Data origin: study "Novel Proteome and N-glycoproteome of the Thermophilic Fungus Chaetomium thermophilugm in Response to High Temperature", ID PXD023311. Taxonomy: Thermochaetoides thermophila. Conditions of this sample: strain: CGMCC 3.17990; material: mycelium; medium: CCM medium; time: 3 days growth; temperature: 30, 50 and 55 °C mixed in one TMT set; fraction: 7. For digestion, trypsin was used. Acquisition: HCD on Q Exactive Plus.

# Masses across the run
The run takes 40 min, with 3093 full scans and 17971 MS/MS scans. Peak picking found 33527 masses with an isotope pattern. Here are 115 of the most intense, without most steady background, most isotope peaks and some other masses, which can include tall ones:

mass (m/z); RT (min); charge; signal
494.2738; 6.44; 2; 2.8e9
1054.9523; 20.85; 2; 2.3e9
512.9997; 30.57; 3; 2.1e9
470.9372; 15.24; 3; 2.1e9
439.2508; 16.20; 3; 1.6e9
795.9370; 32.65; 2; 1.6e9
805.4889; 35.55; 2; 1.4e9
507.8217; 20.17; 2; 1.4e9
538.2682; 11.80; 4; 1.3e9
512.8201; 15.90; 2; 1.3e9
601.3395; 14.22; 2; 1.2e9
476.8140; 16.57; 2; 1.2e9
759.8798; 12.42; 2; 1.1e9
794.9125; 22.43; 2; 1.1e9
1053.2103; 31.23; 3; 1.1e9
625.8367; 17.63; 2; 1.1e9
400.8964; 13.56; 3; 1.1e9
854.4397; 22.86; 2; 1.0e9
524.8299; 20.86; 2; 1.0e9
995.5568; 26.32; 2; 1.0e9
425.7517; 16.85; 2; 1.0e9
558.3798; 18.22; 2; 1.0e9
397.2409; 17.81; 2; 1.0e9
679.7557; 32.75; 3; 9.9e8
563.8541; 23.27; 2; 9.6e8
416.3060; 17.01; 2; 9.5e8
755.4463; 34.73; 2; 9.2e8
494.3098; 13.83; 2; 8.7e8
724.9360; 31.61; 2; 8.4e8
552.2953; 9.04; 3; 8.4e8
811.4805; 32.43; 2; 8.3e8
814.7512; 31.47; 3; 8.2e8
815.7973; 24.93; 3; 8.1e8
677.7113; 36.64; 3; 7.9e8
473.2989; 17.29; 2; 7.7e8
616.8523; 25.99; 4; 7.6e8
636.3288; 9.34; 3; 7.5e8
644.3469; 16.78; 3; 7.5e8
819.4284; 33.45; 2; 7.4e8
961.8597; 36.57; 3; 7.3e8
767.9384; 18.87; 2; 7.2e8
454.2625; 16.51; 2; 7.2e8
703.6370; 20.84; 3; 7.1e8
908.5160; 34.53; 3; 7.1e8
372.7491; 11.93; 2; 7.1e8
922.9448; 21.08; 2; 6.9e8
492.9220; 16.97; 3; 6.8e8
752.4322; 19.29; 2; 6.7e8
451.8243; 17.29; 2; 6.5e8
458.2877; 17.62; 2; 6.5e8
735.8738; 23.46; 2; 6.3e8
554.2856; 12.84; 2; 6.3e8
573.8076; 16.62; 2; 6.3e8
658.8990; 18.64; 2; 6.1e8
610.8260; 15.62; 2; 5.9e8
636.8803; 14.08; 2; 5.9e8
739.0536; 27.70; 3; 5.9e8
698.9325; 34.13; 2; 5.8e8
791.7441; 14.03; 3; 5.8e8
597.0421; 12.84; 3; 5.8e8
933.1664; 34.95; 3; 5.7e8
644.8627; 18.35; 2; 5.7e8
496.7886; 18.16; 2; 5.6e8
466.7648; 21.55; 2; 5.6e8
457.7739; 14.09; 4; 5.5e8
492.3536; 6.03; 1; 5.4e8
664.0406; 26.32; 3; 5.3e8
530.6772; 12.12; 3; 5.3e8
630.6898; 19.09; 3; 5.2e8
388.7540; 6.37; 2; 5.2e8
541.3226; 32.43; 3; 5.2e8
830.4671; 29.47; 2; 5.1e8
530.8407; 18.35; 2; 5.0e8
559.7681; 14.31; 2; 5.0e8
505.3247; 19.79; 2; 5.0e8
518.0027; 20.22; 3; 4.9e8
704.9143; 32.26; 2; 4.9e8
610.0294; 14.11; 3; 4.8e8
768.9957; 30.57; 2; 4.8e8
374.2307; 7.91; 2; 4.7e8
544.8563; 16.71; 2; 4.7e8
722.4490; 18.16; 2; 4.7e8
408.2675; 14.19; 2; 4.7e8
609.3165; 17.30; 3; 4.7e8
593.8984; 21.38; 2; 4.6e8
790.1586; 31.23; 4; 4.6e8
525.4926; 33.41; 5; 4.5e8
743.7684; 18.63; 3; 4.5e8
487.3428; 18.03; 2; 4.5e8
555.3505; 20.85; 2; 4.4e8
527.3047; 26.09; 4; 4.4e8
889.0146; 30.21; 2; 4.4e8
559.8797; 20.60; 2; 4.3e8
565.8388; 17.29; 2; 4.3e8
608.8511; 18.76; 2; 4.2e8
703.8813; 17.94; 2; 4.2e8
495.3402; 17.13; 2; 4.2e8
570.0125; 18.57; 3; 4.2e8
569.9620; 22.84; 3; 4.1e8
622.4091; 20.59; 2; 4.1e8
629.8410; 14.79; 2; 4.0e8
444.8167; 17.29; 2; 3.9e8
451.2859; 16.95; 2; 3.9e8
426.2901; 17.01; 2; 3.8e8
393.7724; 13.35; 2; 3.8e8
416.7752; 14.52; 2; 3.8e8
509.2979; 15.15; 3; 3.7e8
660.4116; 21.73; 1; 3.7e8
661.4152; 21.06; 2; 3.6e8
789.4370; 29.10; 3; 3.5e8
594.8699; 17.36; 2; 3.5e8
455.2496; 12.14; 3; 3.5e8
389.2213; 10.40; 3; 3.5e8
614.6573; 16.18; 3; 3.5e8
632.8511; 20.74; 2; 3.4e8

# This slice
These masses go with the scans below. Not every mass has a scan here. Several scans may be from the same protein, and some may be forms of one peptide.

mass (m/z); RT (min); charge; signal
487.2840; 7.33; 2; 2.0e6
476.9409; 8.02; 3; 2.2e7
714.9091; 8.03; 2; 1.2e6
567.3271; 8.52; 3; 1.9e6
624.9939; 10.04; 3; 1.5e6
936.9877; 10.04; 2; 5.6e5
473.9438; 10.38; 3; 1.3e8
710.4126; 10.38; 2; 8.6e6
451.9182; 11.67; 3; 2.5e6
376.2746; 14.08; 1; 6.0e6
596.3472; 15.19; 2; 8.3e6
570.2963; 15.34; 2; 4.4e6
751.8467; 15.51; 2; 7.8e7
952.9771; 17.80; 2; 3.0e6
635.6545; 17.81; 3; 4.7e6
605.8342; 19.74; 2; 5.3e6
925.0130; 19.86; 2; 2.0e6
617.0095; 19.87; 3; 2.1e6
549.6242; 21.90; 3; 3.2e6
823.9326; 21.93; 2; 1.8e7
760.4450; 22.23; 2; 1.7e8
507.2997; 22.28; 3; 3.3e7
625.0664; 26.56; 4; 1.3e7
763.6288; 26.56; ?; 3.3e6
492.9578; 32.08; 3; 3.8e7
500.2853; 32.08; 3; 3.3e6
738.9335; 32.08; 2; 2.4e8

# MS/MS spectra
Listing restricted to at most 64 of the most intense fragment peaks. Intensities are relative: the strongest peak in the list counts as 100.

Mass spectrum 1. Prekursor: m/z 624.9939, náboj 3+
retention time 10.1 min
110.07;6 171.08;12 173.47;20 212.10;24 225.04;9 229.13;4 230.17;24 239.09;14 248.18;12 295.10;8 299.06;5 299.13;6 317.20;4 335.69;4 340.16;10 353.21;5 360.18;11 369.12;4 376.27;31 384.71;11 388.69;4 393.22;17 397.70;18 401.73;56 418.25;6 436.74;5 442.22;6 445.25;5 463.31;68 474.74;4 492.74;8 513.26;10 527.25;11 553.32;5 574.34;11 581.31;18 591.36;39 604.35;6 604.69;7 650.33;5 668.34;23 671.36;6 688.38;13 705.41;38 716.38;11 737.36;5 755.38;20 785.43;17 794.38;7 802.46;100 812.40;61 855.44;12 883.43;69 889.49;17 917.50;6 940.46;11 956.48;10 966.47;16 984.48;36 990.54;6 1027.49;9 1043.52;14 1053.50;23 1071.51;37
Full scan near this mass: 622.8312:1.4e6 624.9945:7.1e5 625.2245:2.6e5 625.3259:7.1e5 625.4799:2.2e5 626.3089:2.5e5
Annotated peaks:
ion	m/z
y_1 +K[TMT6plex]	376.27
y_2 +S	463.31
y_3 +Q	591.36
y_4 +N	705.41
y_4^2+	353.21
y_5 +P	802.46
y_5^2+	401.73
y_6 +S	889.49
y_6^2+	445.25
y_7 +T	990.54
b_1 +[TMT6plex]-S	317.20
b_2 +T	418.25
b_3 +Y	581.31
b_4 +S	668.34
b_5 +S	755.38
b_6 +G	812.40
b_7 +A	883.43
b_8 +T	984.48
b_9 +S	1071.51
y_3-17	574.34
y_4-17	688.38
y_5-17	785.43
y_5-17^2+	393.22
y_6-17^2+	436.74
b_4-18	650.33
b_5-18	737.36
b_6-18	794.38
b_8-18	966.47
b_9-18	1053.50
a_3	553.32
a_7	855.44
a_8	956.48
a_9	1043.52
internal-PN	212.10
internal-SPN	299.13
internal-PNQ	340.16
tag ion	230.17
Assignment: [TMT6plex]-STYSSGATSPNQSK[TMT6plex]
Confidence: 0.99

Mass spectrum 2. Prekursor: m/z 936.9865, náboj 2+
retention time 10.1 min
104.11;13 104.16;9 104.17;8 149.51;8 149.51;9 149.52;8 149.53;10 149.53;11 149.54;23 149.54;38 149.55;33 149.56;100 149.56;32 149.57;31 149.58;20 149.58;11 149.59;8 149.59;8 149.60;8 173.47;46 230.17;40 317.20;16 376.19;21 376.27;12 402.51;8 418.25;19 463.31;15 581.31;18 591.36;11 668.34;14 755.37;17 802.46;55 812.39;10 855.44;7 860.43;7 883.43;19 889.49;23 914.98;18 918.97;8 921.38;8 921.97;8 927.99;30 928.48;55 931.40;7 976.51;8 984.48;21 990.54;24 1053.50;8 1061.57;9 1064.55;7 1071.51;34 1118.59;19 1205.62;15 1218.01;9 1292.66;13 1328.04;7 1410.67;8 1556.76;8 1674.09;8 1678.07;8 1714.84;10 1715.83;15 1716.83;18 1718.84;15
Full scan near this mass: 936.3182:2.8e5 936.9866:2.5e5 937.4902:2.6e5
The same neutral mass as scan 1, at another charge and at about the same time. Recurring here: scan 1's b_8, b_9, y_1, y_2, y_3, y_5, y_6 and y_7.
Annotated peaks:
ion	m/z
y_1 +K[TMT6plex]	376.27
y_2 +S	463.31
y_3 +Q	591.36
y_5 +PN	802.46
y_6 +S	889.49
y_7 +T	990.54
y_8 +A	1061.57
y_9 +G	1118.59
y_10 +S	1205.62
y_11 +S	1292.66
y_13 +TY	1556.76
b_1 +[TMT6plex]-S	317.20
b_2 +T	418.25
b_3 +Y	581.31
b_4 +S	668.34
b_5 +S	755.37
b_6 +G	812.39
b_7 +A	883.43
b_8 +T	984.48
b_9 +S	1071.51
b_12 +PNQ	1410.67
b_9-18	1053.50
a_7	855.44
precursor-18^2+	927.99
precursor-17^2+	928.48
tag ion	230.17
Assignment: [TMT6plex]-STYSSGATSPNQSK[TMT6plex]
Confidence: 0.99

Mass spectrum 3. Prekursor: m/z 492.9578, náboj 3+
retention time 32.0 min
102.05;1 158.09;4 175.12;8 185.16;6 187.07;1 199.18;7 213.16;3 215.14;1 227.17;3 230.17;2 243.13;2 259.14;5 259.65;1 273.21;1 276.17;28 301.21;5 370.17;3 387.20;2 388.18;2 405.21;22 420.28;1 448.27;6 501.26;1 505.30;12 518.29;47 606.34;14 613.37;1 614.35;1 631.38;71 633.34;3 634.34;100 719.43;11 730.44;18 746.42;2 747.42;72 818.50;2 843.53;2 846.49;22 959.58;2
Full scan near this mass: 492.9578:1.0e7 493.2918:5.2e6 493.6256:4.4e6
Annotated peaks:
ion	m/z
y_1 +R	175.12
y_2 +T	276.17
y_3 +E	405.21
y_4 +I	518.29
y_4^2+	259.65
y_5 +L	631.38
y_6 +V	730.44
y_7 +L	843.53
b_1 +[TMT6plex]-A	301.21
b_2 +F	448.27
b_3 +G	505.30
b_4 +E	634.34
b_5 +L	747.42
b_6 +V	846.49
b_7 +L	959.58
y_1-17	158.09
y_2-17	259.14
y_3-18	387.20
y_3-17	388.18
y_4-17	501.26
y_5-18	613.37
y_5-17	614.35
a_1	273.21
a_2	420.28
a_4	606.34
a_5	719.43
a_6	818.50
internal-LV-28	185.16
internal-GE	187.07
internal-LI-28	199.18
internal-LV	213.16
internal-EL-28	215.14
internal-LI	227.17
internal-EL	243.13
imm. E	102.05
tag ion	230.17
Assignment: [TMT6plex]-AFGELVLIETR
Confidence: 0.99

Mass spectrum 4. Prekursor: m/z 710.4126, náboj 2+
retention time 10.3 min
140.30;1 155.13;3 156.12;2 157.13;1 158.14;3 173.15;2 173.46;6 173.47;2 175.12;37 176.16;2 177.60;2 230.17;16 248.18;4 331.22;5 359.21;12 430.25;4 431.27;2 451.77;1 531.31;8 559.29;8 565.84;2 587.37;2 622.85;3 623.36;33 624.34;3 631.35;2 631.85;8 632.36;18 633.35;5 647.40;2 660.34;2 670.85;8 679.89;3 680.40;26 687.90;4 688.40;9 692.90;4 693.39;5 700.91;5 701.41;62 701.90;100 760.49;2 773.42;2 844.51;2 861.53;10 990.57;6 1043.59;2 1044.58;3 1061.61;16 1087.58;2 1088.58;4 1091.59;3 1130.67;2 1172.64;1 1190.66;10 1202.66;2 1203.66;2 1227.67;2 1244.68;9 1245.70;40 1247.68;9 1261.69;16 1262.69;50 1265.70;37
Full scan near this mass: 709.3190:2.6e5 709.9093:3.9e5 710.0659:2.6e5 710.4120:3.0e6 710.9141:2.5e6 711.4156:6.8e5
Annotated peaks:
ion	m/z
y_1 +R	175.12
y_3 +K[TMT6plex]D	647.40
y_4 +L	760.49
y_5 +T	861.53
y_5^2+	431.27
y_6 +E	990.57
y_7 +A	1061.61
y_7^2+	531.31
b_1 +[TMT6plex]-E	359.21
b_2 +A	430.25
b_3 +E	559.29
b_4 +T	660.34
b_5 +L	773.42
b_6 +K[TMT6plex]	1130.67
b_6^2+	565.84
b_7 +D	1245.70
b_7^2+	623.36
y_5-17	844.51
y_7-17	1044.58
a_1	331.22
precursor-18^2+	701.41
precursor-17^2+	701.90
tag ion	230.17
Assignment: [TMT6plex]-EAETLK[TMT6plex]DR
Confidence: 0.99

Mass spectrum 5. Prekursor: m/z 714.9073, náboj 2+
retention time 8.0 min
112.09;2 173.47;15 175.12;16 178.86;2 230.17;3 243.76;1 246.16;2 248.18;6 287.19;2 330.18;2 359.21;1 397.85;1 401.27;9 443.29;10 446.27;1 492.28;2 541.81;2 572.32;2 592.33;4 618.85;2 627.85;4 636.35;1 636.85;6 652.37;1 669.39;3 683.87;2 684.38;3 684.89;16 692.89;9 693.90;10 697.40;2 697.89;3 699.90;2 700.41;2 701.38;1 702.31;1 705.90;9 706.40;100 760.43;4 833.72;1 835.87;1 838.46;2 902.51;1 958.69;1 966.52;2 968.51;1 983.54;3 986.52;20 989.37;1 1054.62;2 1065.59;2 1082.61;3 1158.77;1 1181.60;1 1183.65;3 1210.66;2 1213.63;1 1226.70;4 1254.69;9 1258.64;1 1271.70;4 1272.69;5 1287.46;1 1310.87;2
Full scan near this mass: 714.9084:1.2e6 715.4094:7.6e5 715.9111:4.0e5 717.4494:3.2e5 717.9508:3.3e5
Annotated peaks:
ion	m/z
y_1 +R	175.12
y_2 +A	246.16
y_4 +VT	446.27
y_7 +SVQ	760.43
y_9 +PE	986.52
b_1 +[TMT6plex]-G	287.19
b_2 +R	443.29
b_4 +PE	669.39
b_7 +SVQ	983.54
b_7^2+	492.28
b_8 +V	1082.61
b_8^2+	541.81
b_9 +T	1183.65
b_9^2+	592.33
b_10 +A	1254.69
b_10^2+	627.85
y_3-17	330.18
y_9-18	968.51
b_6-17	838.46
b_7-17	966.52
b_8-17	1065.59
b_10-18^2+	618.85
a_8	1054.62
a_10	1226.70
precursor-18^2+	705.90
precursor-17^2+	706.40
imm. R-17	112.09
tag ion	230.17
Assignment: [TMT6plex]-GRPESVQVTAR
Confidence: 0.99

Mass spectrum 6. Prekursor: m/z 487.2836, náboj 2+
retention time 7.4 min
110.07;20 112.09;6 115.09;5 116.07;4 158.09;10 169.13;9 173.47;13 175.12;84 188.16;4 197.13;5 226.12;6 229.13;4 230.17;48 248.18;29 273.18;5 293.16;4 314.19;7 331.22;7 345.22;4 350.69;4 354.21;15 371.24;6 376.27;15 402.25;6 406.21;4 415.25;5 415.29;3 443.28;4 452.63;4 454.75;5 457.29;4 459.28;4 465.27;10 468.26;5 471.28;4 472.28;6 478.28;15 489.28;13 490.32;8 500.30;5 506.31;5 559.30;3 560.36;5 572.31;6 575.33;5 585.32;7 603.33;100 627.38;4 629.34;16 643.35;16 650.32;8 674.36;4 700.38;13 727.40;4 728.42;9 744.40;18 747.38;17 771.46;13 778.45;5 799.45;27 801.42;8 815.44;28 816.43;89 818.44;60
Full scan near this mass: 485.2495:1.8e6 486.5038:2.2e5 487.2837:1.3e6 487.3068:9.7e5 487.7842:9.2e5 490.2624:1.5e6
Annotated peaks:
ion	m/z
y_1 +R	175.12
y_3 +PV	371.24
y_5 +SN	572.31
y_6 +A	643.35
b_1 +[TMT6plex]-T	331.22
b_2 +A	402.25
b_3 +S	489.28
b_4 +N	603.33
b_5 +P	700.38
b_6 +V	799.45
y_1-17	158.09
y_3-17	354.21
y_4-17	468.26
b_3-18	471.28
b_4-18	585.32
a_4	575.33
a_6	771.46
precursor-18^2+	478.28
imm. R-17	112.09
tag ion	230.17
Assignment: [TMT6plex]-TASNPVR
Confidence: 0.99

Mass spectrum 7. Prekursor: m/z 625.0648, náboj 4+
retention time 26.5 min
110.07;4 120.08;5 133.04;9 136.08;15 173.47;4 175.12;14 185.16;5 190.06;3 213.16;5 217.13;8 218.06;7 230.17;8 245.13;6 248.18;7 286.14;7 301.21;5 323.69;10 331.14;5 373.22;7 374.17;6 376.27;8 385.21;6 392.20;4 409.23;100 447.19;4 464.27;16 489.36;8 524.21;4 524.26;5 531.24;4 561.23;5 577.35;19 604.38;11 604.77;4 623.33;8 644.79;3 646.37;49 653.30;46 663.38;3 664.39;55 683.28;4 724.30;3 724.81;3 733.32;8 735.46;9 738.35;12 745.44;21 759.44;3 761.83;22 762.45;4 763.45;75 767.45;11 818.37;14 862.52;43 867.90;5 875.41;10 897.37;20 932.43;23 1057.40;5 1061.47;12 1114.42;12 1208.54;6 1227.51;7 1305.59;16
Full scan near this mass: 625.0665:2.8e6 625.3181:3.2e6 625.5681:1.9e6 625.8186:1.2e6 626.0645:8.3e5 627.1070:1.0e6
Annotated peaks:
ion	m/z
y_1 +R	175.12
y_3 +PH	409.23
y_4 +D	524.26
y_5 +V	623.33
y_6 +D	738.35
y_7 +H	875.41
y_8 +G	932.43
y_9 +E	1061.47
y_9^2+	531.24
y_10 +F	1208.54
y_10^2+	604.77
y_11 +P	1305.59
y_11^2+	653.30
y_12^2+ +C[Carbamidomethyl]	733.32
y_13^2+ +G	761.83
y_14^2+ +L	818.37
y_15^2+ +V	867.90
b_1 +[TMT6plex]-A	301.21
b_2 +Y	464.27
b_3 +I	577.35
b_4 +S	664.39
b_5 +V	763.45
b_6 +V	862.52
y_3-17	392.20
y_11-17^2+	644.79
y_12-18^2+	724.30
y_12-17^2+	724.81
b_4-18	646.37
b_5-18	745.44
a_5	735.46
internal-VL-28	185.16
internal-GC[Carbamidomethyl]-28	190.06
internal-VL	213.16
internal-PF-28	217.13
internal-GC[Carbamidomethyl]	218.06
internal-PF	245.13
internal-LGC[Carbamidomethyl]	331.14
internal-PFE	374.17
internal-PFEGHD	683.28
imm. H	110.07
imm. F	120.08
imm. C(cam)	133.04
imm. Y	136.08
tag ion	230.17
Assignment: [TMT6plex]-AYISVVLGC[Carbamidomethyl]PFEGHDVDPHR
Confidence: 0.99

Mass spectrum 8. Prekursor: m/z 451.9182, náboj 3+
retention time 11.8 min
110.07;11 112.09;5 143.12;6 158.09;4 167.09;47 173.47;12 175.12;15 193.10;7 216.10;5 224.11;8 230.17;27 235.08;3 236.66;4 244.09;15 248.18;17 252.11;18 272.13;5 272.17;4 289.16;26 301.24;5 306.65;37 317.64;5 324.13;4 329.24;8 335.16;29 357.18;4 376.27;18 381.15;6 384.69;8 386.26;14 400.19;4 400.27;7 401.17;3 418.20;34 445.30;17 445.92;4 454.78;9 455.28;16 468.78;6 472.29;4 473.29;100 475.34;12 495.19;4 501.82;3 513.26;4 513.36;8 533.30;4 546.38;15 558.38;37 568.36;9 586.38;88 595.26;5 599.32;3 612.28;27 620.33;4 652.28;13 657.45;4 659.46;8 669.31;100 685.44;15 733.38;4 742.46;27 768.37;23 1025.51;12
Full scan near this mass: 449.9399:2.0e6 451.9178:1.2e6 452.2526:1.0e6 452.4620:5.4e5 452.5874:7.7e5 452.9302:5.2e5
Annotated peaks:
ion	m/z
y_1 +R	175.12
y_2 +N	289.16
y_3 +E	418.20
y_4 +H[Carbamidomethyl]	612.28
y_4^2+	306.65
y_5 +G	669.31
y_5^2+	335.16
y_6 +V	768.37
y_6^2+	384.69
y_9 +GSL	1025.51
y_9^2+	513.26
b_1 +[TMT6plex]-V	329.24
b_2 +G	386.26
b_3 +S	473.29
b_4 +L	586.38
b_5 +V	685.44
b_6 +G	742.46
b_7^2+ +H[Carbamidomethyl]	468.78
b_8^2+ +E	533.30
y_1-17	158.09
y_2-17	272.13
y_3-18	400.19
y_3-17	401.17
y_4-17	595.26
y_5-17	652.28
b_3-18	455.28
b_4-18	568.36
a_1	301.24
a_3	445.30
a_4	558.38
a_5	657.45
precursor-18^3+	445.92
internal-EN-28	216.10
internal-GH[Carbamidomethyl]-28	224.11
internal-EN	244.09
internal-GH[Carbamidomethyl]	252.11
internal-H[Carbamidomethyl]E	324.13
internal-GH[Carbamidomethyl]E	381.15
internal-GH[Carbamidomethyl]EN	495.19
imm. H	110.07
imm. R-17	112.09
tag ion	230.17
Assignment: [TMT6plex]-VGSLVGH[Carbamidomethyl]ENR
Confidence: 0.90

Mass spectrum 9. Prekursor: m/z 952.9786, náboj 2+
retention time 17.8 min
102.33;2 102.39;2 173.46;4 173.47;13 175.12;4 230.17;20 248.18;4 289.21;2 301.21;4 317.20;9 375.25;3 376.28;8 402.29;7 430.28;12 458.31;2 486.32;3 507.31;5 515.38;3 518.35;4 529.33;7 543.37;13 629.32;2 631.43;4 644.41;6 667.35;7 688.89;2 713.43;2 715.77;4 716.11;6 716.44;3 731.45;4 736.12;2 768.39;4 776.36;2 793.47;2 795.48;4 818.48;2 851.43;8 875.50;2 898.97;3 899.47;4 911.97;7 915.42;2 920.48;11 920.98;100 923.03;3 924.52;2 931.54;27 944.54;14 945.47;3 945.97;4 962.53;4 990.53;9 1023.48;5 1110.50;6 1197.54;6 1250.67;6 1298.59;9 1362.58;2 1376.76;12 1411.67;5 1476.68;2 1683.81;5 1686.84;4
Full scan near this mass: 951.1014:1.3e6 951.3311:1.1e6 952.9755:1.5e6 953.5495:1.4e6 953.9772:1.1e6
Annotated peaks:
ion	m/z
y_1 +K[TMT6plex]	376.28
y_2 +M	507.31
y_3 +C[Carbamidomethyl]	667.35
y_4 +T	768.39
y_5 +M[Oxidation]	915.42
y_10	1362.58
b_1 +[TMT6plex]-S	317.20
b_2 +I	430.28
b_3 +I	543.37
b_4 +T	644.41
b_5 +S	731.45
b_6 +S	818.48
b_7 +G	875.50
b_8 +D	990.53
y_5-64	851.43
y_7-64	1023.48
y_8-64	1110.50
y_9-64	1197.54
y_10-64	1298.59
y_11-64	1411.67
b_5-18	713.43
a_1	289.21
a_2	402.29
a_3	515.38
a_8	962.53
precursor-64^2+	920.98
tag ion	230.17
Assignment: [TMT6plex]-SIITSSGDM[Oxidation]TC[Carbamidomethyl]MK[TMT6plex]
Confidence: 0.99

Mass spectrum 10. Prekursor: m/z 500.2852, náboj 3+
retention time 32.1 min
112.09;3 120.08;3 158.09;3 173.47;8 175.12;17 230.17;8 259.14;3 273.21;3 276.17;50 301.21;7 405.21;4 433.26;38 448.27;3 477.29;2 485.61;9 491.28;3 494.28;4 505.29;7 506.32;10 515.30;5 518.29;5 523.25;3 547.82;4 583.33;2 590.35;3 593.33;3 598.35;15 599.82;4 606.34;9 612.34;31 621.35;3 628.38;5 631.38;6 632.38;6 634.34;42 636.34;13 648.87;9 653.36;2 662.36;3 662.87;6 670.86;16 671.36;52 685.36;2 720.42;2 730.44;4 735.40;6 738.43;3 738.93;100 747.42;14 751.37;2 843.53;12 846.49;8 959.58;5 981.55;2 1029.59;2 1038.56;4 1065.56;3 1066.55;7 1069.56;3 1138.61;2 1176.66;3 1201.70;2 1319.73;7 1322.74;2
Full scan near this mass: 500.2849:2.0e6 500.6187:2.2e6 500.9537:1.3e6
Annotated peaks: -
Assignment: no peptide assigned

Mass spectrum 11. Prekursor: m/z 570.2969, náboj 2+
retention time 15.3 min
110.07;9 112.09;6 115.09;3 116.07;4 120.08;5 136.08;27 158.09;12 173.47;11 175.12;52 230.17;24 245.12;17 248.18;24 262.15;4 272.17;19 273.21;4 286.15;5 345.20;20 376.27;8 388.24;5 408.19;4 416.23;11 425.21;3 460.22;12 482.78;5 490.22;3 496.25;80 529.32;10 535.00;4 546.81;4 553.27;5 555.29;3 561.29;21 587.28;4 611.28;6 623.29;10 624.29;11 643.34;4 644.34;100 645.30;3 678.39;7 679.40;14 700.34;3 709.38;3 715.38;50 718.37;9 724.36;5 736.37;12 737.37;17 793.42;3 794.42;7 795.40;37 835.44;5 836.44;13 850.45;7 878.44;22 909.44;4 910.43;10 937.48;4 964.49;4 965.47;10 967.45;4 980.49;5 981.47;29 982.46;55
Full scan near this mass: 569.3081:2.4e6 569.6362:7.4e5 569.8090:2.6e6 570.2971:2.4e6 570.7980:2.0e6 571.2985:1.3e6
Annotated peaks:
ion	m/z
y_1 +R	175.12
y_2 +S	262.15
y_3 +Y	425.21
y_4 +A	496.25
y_5 +D	611.28
y_6 +L	724.36
y_7 +A	795.40
b_1 +[TMT6plex]-D	345.20
b_2 +A	416.23
b_3 +L	529.32
b_4 +D	644.34
b_5 +A	715.38
b_6 +Y	878.44
b_7 +S	965.47
y_1-17	158.09
y_2-17	245.12
y_3-17	408.19
a_2	388.24
a_6	850.45
a_7	937.48
precursor-18^2+	561.29
imm. R-17	112.09
imm. Y	136.08
tag ion	230.17
Assignment: [TMT6plex]-DALDAYSR
Confidence: 0.99

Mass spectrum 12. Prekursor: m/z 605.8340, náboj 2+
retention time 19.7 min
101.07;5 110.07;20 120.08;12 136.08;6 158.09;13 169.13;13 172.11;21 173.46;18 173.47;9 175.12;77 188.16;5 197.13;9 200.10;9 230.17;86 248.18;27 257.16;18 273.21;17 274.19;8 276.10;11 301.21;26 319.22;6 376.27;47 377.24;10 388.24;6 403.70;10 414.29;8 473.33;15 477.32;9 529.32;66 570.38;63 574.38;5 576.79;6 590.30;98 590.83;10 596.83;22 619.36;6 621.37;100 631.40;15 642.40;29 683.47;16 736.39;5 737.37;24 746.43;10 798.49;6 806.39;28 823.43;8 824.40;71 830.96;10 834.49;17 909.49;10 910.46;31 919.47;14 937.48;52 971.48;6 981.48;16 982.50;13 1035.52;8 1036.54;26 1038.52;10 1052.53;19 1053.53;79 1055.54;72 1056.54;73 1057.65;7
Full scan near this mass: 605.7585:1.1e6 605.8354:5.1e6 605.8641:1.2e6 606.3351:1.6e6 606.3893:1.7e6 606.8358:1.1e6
Annotated peaks:
ion	m/z
y_1 +R	175.12
y_2 +V	274.19
y_5 +FSL	621.37
y_6 +D	736.39
y_7 +S	823.43
y_8 +S	910.46
b_1 +[TMT6plex]-A	301.21
b_2 +S	388.24
b_4 +SD	590.30
b_5 +F	737.37
b_6 +S	824.40
b_7 +L	937.48
b_8 +V	1036.54
y_1-17	158.09
y_2-17	257.16
b_6-18	806.39
b_7-18	919.47
a_1	273.21
a_7	909.49
precursor-18^2+	596.83
imm. F	120.08
tag ion	230.17
Assignment: [TMT6plex]-ASSDFSLVR
Confidence: 0.99

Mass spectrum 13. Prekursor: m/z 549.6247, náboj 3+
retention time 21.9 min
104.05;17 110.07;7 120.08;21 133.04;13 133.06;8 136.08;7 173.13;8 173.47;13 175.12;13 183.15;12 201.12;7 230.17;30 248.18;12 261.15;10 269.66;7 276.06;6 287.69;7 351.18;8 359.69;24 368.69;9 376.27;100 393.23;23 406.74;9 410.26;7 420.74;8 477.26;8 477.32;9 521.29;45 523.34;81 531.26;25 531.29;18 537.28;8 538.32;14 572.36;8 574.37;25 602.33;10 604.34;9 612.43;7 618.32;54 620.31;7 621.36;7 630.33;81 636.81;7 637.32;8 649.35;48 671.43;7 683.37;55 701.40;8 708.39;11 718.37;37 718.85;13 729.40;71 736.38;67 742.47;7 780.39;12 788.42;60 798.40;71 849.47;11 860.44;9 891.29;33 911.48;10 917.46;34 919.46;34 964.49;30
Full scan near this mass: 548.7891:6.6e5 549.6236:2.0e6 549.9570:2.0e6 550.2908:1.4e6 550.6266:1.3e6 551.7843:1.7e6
Annotated peaks:
ion	m/z
y_1 +K[TMT6plex]	376.27
y_2 +F	523.34
y_3 +C[Carbamidomethyl]	683.37
y_4 +D	798.40
y_5 +L	911.48
b_1 +[TMT6plex]-Y	393.23
b_2 +Q	521.29
b_3 +Q	649.35
b_4 +S	736.38
b_5 +L	849.47
b_6 +D	964.49
y_4-18	780.39
b_4-18	718.37
a_3	621.36
a_4	708.39
internal-SL-28	173.13
internal-SL	201.12
internal-DC[Carbamidomethyl]	276.06
imm. F	120.08
imm. C(cam)	133.04
imm. Y	136.08
tag ion	230.17
Assignment: [TMT6plex]-YQQSLDC[Carbamidomethyl]FK[TMT6plex]
Confidence: 0.99

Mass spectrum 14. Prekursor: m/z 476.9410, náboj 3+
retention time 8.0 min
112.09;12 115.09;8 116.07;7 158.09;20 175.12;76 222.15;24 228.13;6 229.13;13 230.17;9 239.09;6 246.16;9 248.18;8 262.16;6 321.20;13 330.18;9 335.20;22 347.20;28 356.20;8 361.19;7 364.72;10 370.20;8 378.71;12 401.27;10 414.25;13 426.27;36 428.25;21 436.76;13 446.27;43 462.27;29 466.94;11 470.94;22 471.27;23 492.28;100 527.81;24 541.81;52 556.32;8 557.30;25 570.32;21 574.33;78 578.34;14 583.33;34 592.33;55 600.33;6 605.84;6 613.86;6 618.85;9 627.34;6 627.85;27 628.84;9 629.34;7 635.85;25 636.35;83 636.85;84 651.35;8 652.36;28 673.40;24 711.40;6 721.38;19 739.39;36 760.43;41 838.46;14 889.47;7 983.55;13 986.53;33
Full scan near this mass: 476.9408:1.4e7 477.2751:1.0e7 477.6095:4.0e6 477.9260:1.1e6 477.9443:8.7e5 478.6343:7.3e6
Same neutral mass as scan 5, at another charge and at about the same time. Shared peaks include scan 5's b_8^2+, b_9^2+, b_10^2+, y_1, y_2, y_4, y_7 and y_9.
Annotated peaks:
ion	m/z
y_1 +R	175.12
y_2 +A	246.16
y_3 +T	347.20
y_4 +V	446.27
y_5 +Q	574.33
y_6 +V	673.40
y_7 +S	760.43
y_8 +E	889.47
y_9 +P	986.53
b_2^2+ +[TMT6plex]-GR	222.15
b_4^2+ +PE	335.20
b_5^2+ +S	378.71
b_6^2+ +V	428.25
b_7 +Q	983.55
b_7^2+	492.28
b_8^2+ +V	541.81
b_9^2+ +T	592.33
b_10^2+ +A	627.85
y_1-17	158.09
y_2-17	229.13
y_3-17	330.18
y_5-18	556.32
y_5-17	557.30
b_2-17	426.27
b_3-17^2+	262.16
b_4-17	652.36
b_5-17	739.39
b_5-17^2+	370.20
b_6-17	838.46
b_9-18^2+	583.33
b_10-18^2+	618.85
precursor-18^3+	470.94
precursor-17^3+	471.27
internal-VQ	228.13
imm. R-17	112.09
tag ion	230.17
Assignment: [TMT6plex]-GRPESVQVTAR
Confidence: 0.99

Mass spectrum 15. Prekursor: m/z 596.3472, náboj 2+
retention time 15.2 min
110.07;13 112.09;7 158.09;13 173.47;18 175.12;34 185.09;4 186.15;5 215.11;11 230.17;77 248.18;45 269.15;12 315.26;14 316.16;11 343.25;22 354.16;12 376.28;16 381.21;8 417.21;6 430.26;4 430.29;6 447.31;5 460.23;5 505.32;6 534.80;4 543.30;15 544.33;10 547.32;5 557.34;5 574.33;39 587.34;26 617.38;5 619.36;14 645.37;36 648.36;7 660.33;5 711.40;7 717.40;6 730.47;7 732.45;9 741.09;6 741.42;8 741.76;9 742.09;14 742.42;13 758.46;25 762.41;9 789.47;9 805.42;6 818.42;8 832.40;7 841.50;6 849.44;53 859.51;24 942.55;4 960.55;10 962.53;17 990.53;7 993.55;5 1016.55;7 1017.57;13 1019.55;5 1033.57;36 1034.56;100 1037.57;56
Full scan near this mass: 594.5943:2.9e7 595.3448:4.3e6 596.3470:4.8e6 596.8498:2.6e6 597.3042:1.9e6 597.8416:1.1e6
Annotated peaks:
ion	m/z
y_1 +R	175.12
y_5	547.32
y_6 +T	648.36
y_7 +N	762.41
y_8 +S	849.44
b_1 +[TMT6plex]-L	343.25
b_2 +S	430.29
b_3 +N	544.33
b_4 +T	645.37
b_5 +L	758.46
b_6 +T	859.51
b_7 +T	960.55
b_8 +G	1017.57
y_1-17	158.09
y_2-17	215.11
y_3-17	316.16
y_4-17	417.21
b_6-18	841.50
b_7-18	942.55
a_1	315.26
a_4	617.38
a_5	730.47
precursor-18^2+	587.34
imm. R-17	112.09
tag ion	230.17
Assignment: [TMT6plex]-LSNTLTTGR
Confidence: 0.99

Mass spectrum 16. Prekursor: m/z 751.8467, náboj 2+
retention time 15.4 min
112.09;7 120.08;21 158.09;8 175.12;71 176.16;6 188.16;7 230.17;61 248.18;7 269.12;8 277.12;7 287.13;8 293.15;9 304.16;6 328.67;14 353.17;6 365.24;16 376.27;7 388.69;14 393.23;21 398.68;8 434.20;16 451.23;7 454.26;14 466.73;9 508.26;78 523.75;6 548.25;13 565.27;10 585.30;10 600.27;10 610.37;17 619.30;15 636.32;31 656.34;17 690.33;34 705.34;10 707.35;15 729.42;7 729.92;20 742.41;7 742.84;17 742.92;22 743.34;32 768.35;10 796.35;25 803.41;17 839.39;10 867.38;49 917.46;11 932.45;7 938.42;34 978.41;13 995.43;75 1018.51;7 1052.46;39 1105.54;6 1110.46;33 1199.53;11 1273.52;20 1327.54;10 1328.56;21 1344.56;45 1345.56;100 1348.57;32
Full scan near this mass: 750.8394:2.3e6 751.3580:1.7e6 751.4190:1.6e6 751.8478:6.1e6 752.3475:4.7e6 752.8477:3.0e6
Annotated peaks:
ion	m/z
y_1 +R	175.12
y_2 +E	304.16
y_3 +F	451.23
y_4 +N	565.27
y_6 +AA	707.35
y_8 +QC[Carbamidomethyl]	995.43
y_9 +D	1110.46
b_1 +[TMT6plex]-Y	393.23
b_2 +D	508.26
b_3 +Q	636.32
b_4 +C[Carbamidomethyl]	796.35
b_5 +A	867.38
b_6 +A	938.42
b_7 +N	1052.46
b_8 +F	1199.53
y_1-17	158.09
y_2-17	287.13
y_4-17	548.25
y_8-17	978.41
b_3-17	619.30
a_1	365.24
a_4	768.35
a_5	839.39
precursor-18^2+	742.84
precursor-17^2+	743.34
internal-FE	277.12
imm. R-17	112.09
imm. F	120.08
tag ion	230.17
Assignment: [TMT6plex]-YDQC[Carbamidomethyl]AANFER
Confidence: 0.99

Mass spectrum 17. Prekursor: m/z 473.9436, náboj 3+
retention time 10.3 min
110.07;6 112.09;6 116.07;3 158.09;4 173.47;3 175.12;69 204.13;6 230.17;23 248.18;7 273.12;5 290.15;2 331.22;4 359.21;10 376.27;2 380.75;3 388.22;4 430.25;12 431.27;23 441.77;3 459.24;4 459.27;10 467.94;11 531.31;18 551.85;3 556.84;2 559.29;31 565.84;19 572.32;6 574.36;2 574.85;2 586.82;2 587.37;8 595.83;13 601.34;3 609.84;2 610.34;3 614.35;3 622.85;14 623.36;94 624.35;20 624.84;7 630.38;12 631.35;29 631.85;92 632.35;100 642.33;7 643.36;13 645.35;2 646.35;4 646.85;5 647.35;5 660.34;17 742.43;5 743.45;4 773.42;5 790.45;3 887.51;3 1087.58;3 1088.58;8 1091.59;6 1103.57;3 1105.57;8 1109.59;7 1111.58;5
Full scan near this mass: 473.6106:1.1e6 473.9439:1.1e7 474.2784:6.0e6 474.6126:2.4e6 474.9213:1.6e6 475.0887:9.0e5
The same neutral mass as scan 4, in a different charge state and at about the same time. Shared peaks include scan 4's b_3, b_4, b_5, b_6^2+, b_7^2+, y_1, y_5^2+ and y_7^2+.
Annotated peaks:
ion	m/z
y_1 +R	175.12
y_2 +D	290.15
y_4^2+ +LK[TMT6plex]	380.75
y_5^2+ +T	431.27
y_7^2+ +AE	531.31
b_1 +[TMT6plex]-E	359.21
b_2 +A	430.25
b_3 +E	559.29
b_4 +T	660.34
b_5 +L	773.42
b_6^2+ +K[TMT6plex]	565.84
b_7^2+ +D	623.36
y_1-17	158.09
y_2-17	273.12
y_3-17	630.38
b_4-18	642.33
b_6-18^2+	556.84
b_7-18^2+	614.35
a_1	331.22
precursor-18^3+	467.94
imm. R-17	112.09
tag ion	230.17
Assignment: [TMT6plex]-EAETLK[TMT6plex]DR
Confidence: 0.99

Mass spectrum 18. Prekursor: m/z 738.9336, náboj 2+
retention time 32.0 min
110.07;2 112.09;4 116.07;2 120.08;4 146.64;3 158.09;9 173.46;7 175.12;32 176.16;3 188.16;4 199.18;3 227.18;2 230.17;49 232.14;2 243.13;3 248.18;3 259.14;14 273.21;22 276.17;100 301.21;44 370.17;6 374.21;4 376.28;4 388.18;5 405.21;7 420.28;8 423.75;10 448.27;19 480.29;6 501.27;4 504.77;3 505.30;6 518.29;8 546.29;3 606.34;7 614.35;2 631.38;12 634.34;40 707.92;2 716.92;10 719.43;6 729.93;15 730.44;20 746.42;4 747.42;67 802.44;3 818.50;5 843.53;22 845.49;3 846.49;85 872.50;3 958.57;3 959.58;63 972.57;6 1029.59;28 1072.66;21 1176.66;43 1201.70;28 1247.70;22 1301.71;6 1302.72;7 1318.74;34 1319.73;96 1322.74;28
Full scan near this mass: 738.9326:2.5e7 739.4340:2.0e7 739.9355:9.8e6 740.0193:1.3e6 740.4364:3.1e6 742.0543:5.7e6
Same neutral mass as scan 3, in a different charge state and at about the same time. Recurring here: scan 3's b_7, y_1, y_2, y_3, y_4, y_5, y_6 and y_7.
Annotated peaks:
ion	m/z
y_1 +R	175.12
y_2 +T	276.17
y_3 +E	405.21
y_4 +I	518.29
y_5 +L	631.38
y_6 +V	730.44
y_7 +L	843.53
y_8 +E	972.57
y_9 +G	1029.59
y_10 +F	1176.66
b_1 +[TMT6plex]-A	301.21
b_2 +F	448.27
b_3 +G	505.30
b_4 +E	634.34
b_5 +L	747.42
b_6 +V	846.49
b_7 +L	959.58
b_8 +I	1072.66
b_9 +E	1201.70
y_1-17	158.09
y_2-17	259.14
y_3-17	388.18
y_4-17	501.27
y_5-17	614.35
a_1	273.21
a_2	420.28
a_4	606.34
a_5	719.43
a_6	818.50
precursor-18^2+	729.93
internal-LI-28	199.18
internal-LI	227.18
internal-EL	243.13
imm. R-17	112.09
imm. F	120.08
tag ion	230.17
Assignment: [TMT6plex]-AFGELVLIETR
Confidence: 0.99

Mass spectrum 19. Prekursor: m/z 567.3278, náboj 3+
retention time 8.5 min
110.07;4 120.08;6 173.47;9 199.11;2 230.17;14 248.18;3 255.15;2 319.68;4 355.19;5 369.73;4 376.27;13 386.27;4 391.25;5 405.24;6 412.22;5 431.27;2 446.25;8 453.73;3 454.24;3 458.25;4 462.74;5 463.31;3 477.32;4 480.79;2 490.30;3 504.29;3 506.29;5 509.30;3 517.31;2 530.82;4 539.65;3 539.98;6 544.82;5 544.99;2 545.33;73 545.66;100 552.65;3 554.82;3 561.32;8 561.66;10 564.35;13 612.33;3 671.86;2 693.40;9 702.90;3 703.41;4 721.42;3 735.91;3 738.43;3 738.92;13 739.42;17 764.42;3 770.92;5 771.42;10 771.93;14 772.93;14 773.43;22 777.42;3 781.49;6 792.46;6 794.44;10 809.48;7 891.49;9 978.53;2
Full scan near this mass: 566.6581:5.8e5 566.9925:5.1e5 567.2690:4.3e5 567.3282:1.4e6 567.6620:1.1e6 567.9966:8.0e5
Annotated peaks:
ion	m/z
y_1 +K[TMT6plex]	376.27
y_2 +T	477.32
y_3 +S	564.35
y_4 +E	693.40
y_5 +T	794.44
y_6 +P	891.49
y_6^2+	446.25
b_1 +[TMT6plex]-R	386.27
b_5^2+	369.73
b_6 +A	809.48
b_6^2+	405.24
b_8^2+ +PT	504.29
b_10^2+ +ES	612.33
y_5-17	777.42
b_5-17	721.42
b_6-17	792.46
a_6	781.49
precursor-18^3+	561.32
precursor-17^3+	561.66
tag ion	230.17
Assignment: [TMT6plex]-RPPSAAPTESTK[TMT6plex]
Confidence: 0.99

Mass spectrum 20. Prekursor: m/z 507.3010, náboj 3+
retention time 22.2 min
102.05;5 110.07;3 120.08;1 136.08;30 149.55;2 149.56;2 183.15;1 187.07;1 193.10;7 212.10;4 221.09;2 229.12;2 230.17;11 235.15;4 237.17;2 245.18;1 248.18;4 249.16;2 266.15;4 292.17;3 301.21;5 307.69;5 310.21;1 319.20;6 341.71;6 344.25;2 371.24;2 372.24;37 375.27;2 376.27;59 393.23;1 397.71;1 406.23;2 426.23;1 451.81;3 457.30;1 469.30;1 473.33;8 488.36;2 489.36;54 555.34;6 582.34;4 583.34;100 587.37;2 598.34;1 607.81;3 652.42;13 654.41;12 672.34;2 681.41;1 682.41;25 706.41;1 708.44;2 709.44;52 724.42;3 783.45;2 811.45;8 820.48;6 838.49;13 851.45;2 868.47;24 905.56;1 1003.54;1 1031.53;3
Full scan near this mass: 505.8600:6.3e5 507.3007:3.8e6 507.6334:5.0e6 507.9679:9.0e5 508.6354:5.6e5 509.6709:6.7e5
Annotated peaks:
ion	m/z
y_1 +K[TMT6plex]	376.27
y_2 +L	489.36
y_2^2+	245.18
y_3 +Y	652.42
y_4 +G	709.44
y_5 +E	838.49
b_1 +[TMT6plex]-A	301.21
b_2 +A	372.24
b_3 +P	469.30
b_4 +N	583.34
b_5 +V	682.41
b_6 +E	811.45
b_7 +G	868.47
b_8 +Y	1031.53
y_5-18	820.48
b_7-17	851.45
a_2	344.25
a_4	555.34
a_5	654.41
a_6	783.45
a_8	1003.54
internal-EG	187.07
internal-GY-28	193.10
internal-PN	212.10
internal-GY	221.09
internal-VE	229.12
imm. E	102.05
imm. Y	136.08
tag ion	230.17
Assignment: [TMT6plex]-AAPNVEGYLK[TMT6plex]
Confidence: 0.99

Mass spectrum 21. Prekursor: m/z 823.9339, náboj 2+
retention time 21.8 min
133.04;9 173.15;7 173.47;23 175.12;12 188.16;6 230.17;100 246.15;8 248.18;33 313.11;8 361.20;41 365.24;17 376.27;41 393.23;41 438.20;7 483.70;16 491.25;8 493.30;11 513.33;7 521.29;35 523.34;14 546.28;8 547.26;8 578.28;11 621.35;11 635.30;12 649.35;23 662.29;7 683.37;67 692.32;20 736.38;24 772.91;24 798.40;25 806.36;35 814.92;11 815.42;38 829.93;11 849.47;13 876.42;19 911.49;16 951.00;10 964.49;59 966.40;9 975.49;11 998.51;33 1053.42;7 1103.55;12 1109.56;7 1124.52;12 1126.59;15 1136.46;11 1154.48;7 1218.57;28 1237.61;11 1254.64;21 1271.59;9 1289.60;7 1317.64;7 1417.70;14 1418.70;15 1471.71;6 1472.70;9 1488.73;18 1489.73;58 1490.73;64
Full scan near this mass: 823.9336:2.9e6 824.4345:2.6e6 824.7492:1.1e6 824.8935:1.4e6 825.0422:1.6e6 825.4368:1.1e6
The same neutral mass as scan 13, in a different charge state and at about the same time. Recurring here: scan 13's b_4, b_5, b_6, y_1, y_2, y_3, y_4 and y_5.
Annotated peaks:
ion	m/z
y_1 +K[TMT6plex]	376.27
y_2 +F	523.34
y_3 +C[Carbamidomethyl]	683.37
y_4 +D	798.40
y_5 +L	911.49
y_6 +S	998.51
y_8 +QQ	1254.64
b_1 +[TMT6plex]-Y	393.23
b_2 +Q	521.29
b_3 +Q	649.35
b_4 +S	736.38
b_5 +L	849.47
b_6 +D	964.49
b_7 +C[Carbamidomethyl]	1124.52
b_8 +F	1271.59
y_6-17^2+	491.25
y_8-17	1237.61
a_1	365.24
a_2	493.30
a_3	621.35
precursor-18^2+	814.92
precursor-17^2+	815.42
imm. C(cam)	133.04
tag ion	230.17
Assignment: [TMT6plex]-YQQSLDC[Carbamidomethyl]FK[TMT6plex]
Confidence: 0.99

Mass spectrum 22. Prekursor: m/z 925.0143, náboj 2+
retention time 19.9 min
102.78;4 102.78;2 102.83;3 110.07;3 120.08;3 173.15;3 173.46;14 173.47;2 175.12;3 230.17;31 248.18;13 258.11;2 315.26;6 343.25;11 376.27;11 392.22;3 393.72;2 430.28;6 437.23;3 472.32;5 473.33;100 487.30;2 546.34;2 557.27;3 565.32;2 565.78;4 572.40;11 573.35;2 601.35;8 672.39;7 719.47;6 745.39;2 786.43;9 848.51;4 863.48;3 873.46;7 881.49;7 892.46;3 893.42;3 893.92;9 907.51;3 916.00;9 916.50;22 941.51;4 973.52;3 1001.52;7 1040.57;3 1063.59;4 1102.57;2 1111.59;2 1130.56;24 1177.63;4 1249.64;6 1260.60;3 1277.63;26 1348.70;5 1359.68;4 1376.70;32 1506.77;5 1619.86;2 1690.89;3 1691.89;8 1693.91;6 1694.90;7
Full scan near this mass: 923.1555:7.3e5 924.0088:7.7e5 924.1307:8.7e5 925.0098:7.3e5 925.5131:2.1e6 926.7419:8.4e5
Annotated peaks:
ion	m/z
y_1 +K[TMT6plex]	376.27
y_2 +P	473.33
y_3 +V	572.40
y_4 +F	719.47
y_5 +E	848.51
y_7 +SQ	1063.59
y_8 +N	1177.63
y_12	1506.77
b_1 +[TMT6plex]-L	343.25
b_2 +S	430.28
b_3 +G	487.30
b_4 +N	601.35
b_5 +A	672.39
b_6 +N	786.43
b_7 +S	873.46
b_8 +Q	1001.52
b_9 +E	1130.56
b_10 +F	1277.63
b_11 +V	1376.70
b_10-17	1260.60
b_11-17	1359.68
a_1	315.26
a_4	573.35
a_8	973.52
a_9	1102.57
a_10	1249.64
a_11	1348.70
precursor-18^2+	916.00
precursor-17^2+	916.50
internal-QE	258.11
imm. F	120.08
tag ion	230.17
Assignment: [TMT6plex]-LSGNANSQEFVPK[TMT6plex]
Confidence: 0.99

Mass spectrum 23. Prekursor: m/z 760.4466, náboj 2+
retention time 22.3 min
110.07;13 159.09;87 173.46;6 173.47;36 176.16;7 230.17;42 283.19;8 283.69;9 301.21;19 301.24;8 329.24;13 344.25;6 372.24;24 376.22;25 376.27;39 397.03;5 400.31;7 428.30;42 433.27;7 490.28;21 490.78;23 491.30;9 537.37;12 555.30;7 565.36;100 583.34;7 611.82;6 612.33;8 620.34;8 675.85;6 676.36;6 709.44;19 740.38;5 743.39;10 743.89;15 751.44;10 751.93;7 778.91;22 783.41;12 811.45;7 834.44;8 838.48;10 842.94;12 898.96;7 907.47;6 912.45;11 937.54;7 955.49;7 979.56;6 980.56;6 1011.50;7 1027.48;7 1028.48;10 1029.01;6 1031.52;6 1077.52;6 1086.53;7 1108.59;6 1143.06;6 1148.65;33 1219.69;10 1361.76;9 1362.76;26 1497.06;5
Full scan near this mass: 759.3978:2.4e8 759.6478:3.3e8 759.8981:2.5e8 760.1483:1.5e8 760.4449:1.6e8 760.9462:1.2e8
Same neutral mass as scan 20, in a different charge state and at about the same time. The peaks in common include that scan's b_1, b_2, b_4, b_6, b_8, y_1, y_4 and y_5.
Annotated peaks:
ion	m/z
y_1 +K[TMT6plex]	376.27
y_4 +GYL	709.44
y_5 +E	838.48
y_6 +V	937.54
y_8 +PN	1148.65
y_9 +A	1219.69
b_1 +[TMT6plex]-A	301.21
b_2 +A	372.24
b_4 +PN	583.34
b_6 +VE	811.45
b_8 +GY	1031.52
a_2	344.25
precursor-18^2+	751.44
precursor-17^2+	751.93
tag ion	230.17
Assignment: [TMT6plex]-AAPNVEGYLK[TMT6plex]
Confidence: 0.99

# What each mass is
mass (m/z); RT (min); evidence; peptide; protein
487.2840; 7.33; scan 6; [TMT6plex]-TASNPVR; GPI-anchored cell surface glycoprotein (G0S6L4)
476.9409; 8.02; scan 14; [TMT6plex]-GRPESVQVTAR; GPI-anchored cell surface glycoprotein (G0S6L4)
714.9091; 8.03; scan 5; [TMT6plex]-GRPESVQVTAR; GPI-anchored cell surface glycoprotein (G0S6L4)
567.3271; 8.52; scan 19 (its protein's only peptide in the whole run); [TMT6plex]-RPPSAAPTESTK[TMT6plex]; Aspartic-type endopeptidase-like protein (G0S1W5) (rests on one peptide)
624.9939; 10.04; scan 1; [TMT6plex]-STYSSGATSPNQSK[TMT6plex]; GPI-anchored cell surface glycoprotein (G0S6L4)
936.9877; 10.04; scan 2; [TMT6plex]-STYSSGATSPNQSK[TMT6plex]; GPI-anchored cell surface glycoprotein (G0S6L4)
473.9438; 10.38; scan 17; [TMT6plex]-EAETLK[TMT6plex]DR; G protein beta subunit-like protein (G0S6L1)
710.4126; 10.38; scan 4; [TMT6plex]-EAETLK[TMT6plex]DR; G protein beta subunit-like protein (G0S6L1)
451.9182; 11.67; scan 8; [TMT6plex]-VGSLVGH[Carbamidomethyl]ENR; G protein beta subunit-like protein (G0S6L1)
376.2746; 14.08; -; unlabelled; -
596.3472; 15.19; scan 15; [TMT6plex]-LSNTLTTGR; GPI-anchored cell surface glycoprotein (G0S6L4)
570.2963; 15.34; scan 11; [TMT6plex]-DALDAYSR; Uncharacterized protein (G0RXW2)
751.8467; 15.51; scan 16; [TMT6plex]-YDQC[Carbamidomethyl]AANFER; Glutathione S-transferase-like protein (G0S391)
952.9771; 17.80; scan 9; [TMT6plex]-SIITSSGDM[Oxidation]TC[Carbamidomethyl]MK[TMT6plex]; G protein beta subunit-like protein (G0S6L1)
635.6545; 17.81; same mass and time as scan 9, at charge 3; [TMT6plex]-SIITSSGDM[Oxidation]TC[Carbamidomethyl]MK[TMT6plex]; G protein beta subunit-like protein (G0S6L1)
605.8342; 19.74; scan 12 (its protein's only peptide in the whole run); [TMT6plex]-ASSDFSLVR; Putative ras guanyl-nucleotide exchange factor (G0RZ91) (rests on one peptide)
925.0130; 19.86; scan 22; [TMT6plex]-LSGNANSQEFVPK[TMT6plex]; GPI-anchored cell surface glycoprotein (G0S6L4)
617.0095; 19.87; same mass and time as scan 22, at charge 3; [TMT6plex]-LSGNANSQEFVPK[TMT6plex]; GPI-anchored cell surface glycoprotein (G0S6L4)
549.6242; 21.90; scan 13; [TMT6plex]-YQQSLDC[Carbamidomethyl]FK[TMT6plex]; Uncharacterized protein (G0RXW2)
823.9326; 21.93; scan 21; [TMT6plex]-YQQSLDC[Carbamidomethyl]FK[TMT6plex]; Uncharacterized protein (G0RXW2)
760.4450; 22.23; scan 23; [TMT6plex]-AAPNVEGYLK[TMT6plex]; Glutathione S-transferase-like protein (G0S391)
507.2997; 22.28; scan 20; [TMT6plex]-AAPNVEGYLK[TMT6plex]; Glutathione S-transferase-like protein (G0S391)
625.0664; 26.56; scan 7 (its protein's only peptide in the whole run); [TMT6plex]-AYISVVLGC[Carbamidomethyl]PFEGHDVDPHR; hydroxymethylglutaryl-CoA lyase (G0S221) (rests on one peptide)
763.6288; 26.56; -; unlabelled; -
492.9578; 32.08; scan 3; [TMT6plex]-AFGELVLIETR; Glutathione S-transferase-like protein (G0S391)
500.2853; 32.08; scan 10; unlabelled; -
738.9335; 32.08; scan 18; [TMT6plex]-AFGELVLIETR; Glutathione S-transferase-like protein (G0S391)

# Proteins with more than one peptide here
- Scans 1, 2, 5, 6, 14, 15 and 22: 5 peptides of GPI-anchored cell surface glycoprotein (CTHT_0026630, G0S6L4, Chaetomium thermophilum). These scans cover residues 737-743, 803-815, 887-897, 1075-1088 and 1099-1107 of its 1259 residues.
- Scans 3, 16, 18, 20 and 23: 3 peptides of Glutathione S-transferase-like protein (CTHT_0020140, G0S391, Chaetomium thermophilum). These scans cover residues 133-142, 189-198 and 209-219 of its 222 residues.
- Scans 4, 8, 9 and 17: 3 peptides of G protein beta subunit-like protein (CTHT_0026600, G0S6L1, Chaetomium thermophilum). These scans cover residues 24-31, 173-185 and 323-332 of its 359 residues.
- Scans 11, 13 and 21: 2 peptides of Uncharacterized protein (CTHT_0004500, G0RXW2, Chaetomium thermophilum). These scans cover residues 199-207 and 344-351 of its 896 residues.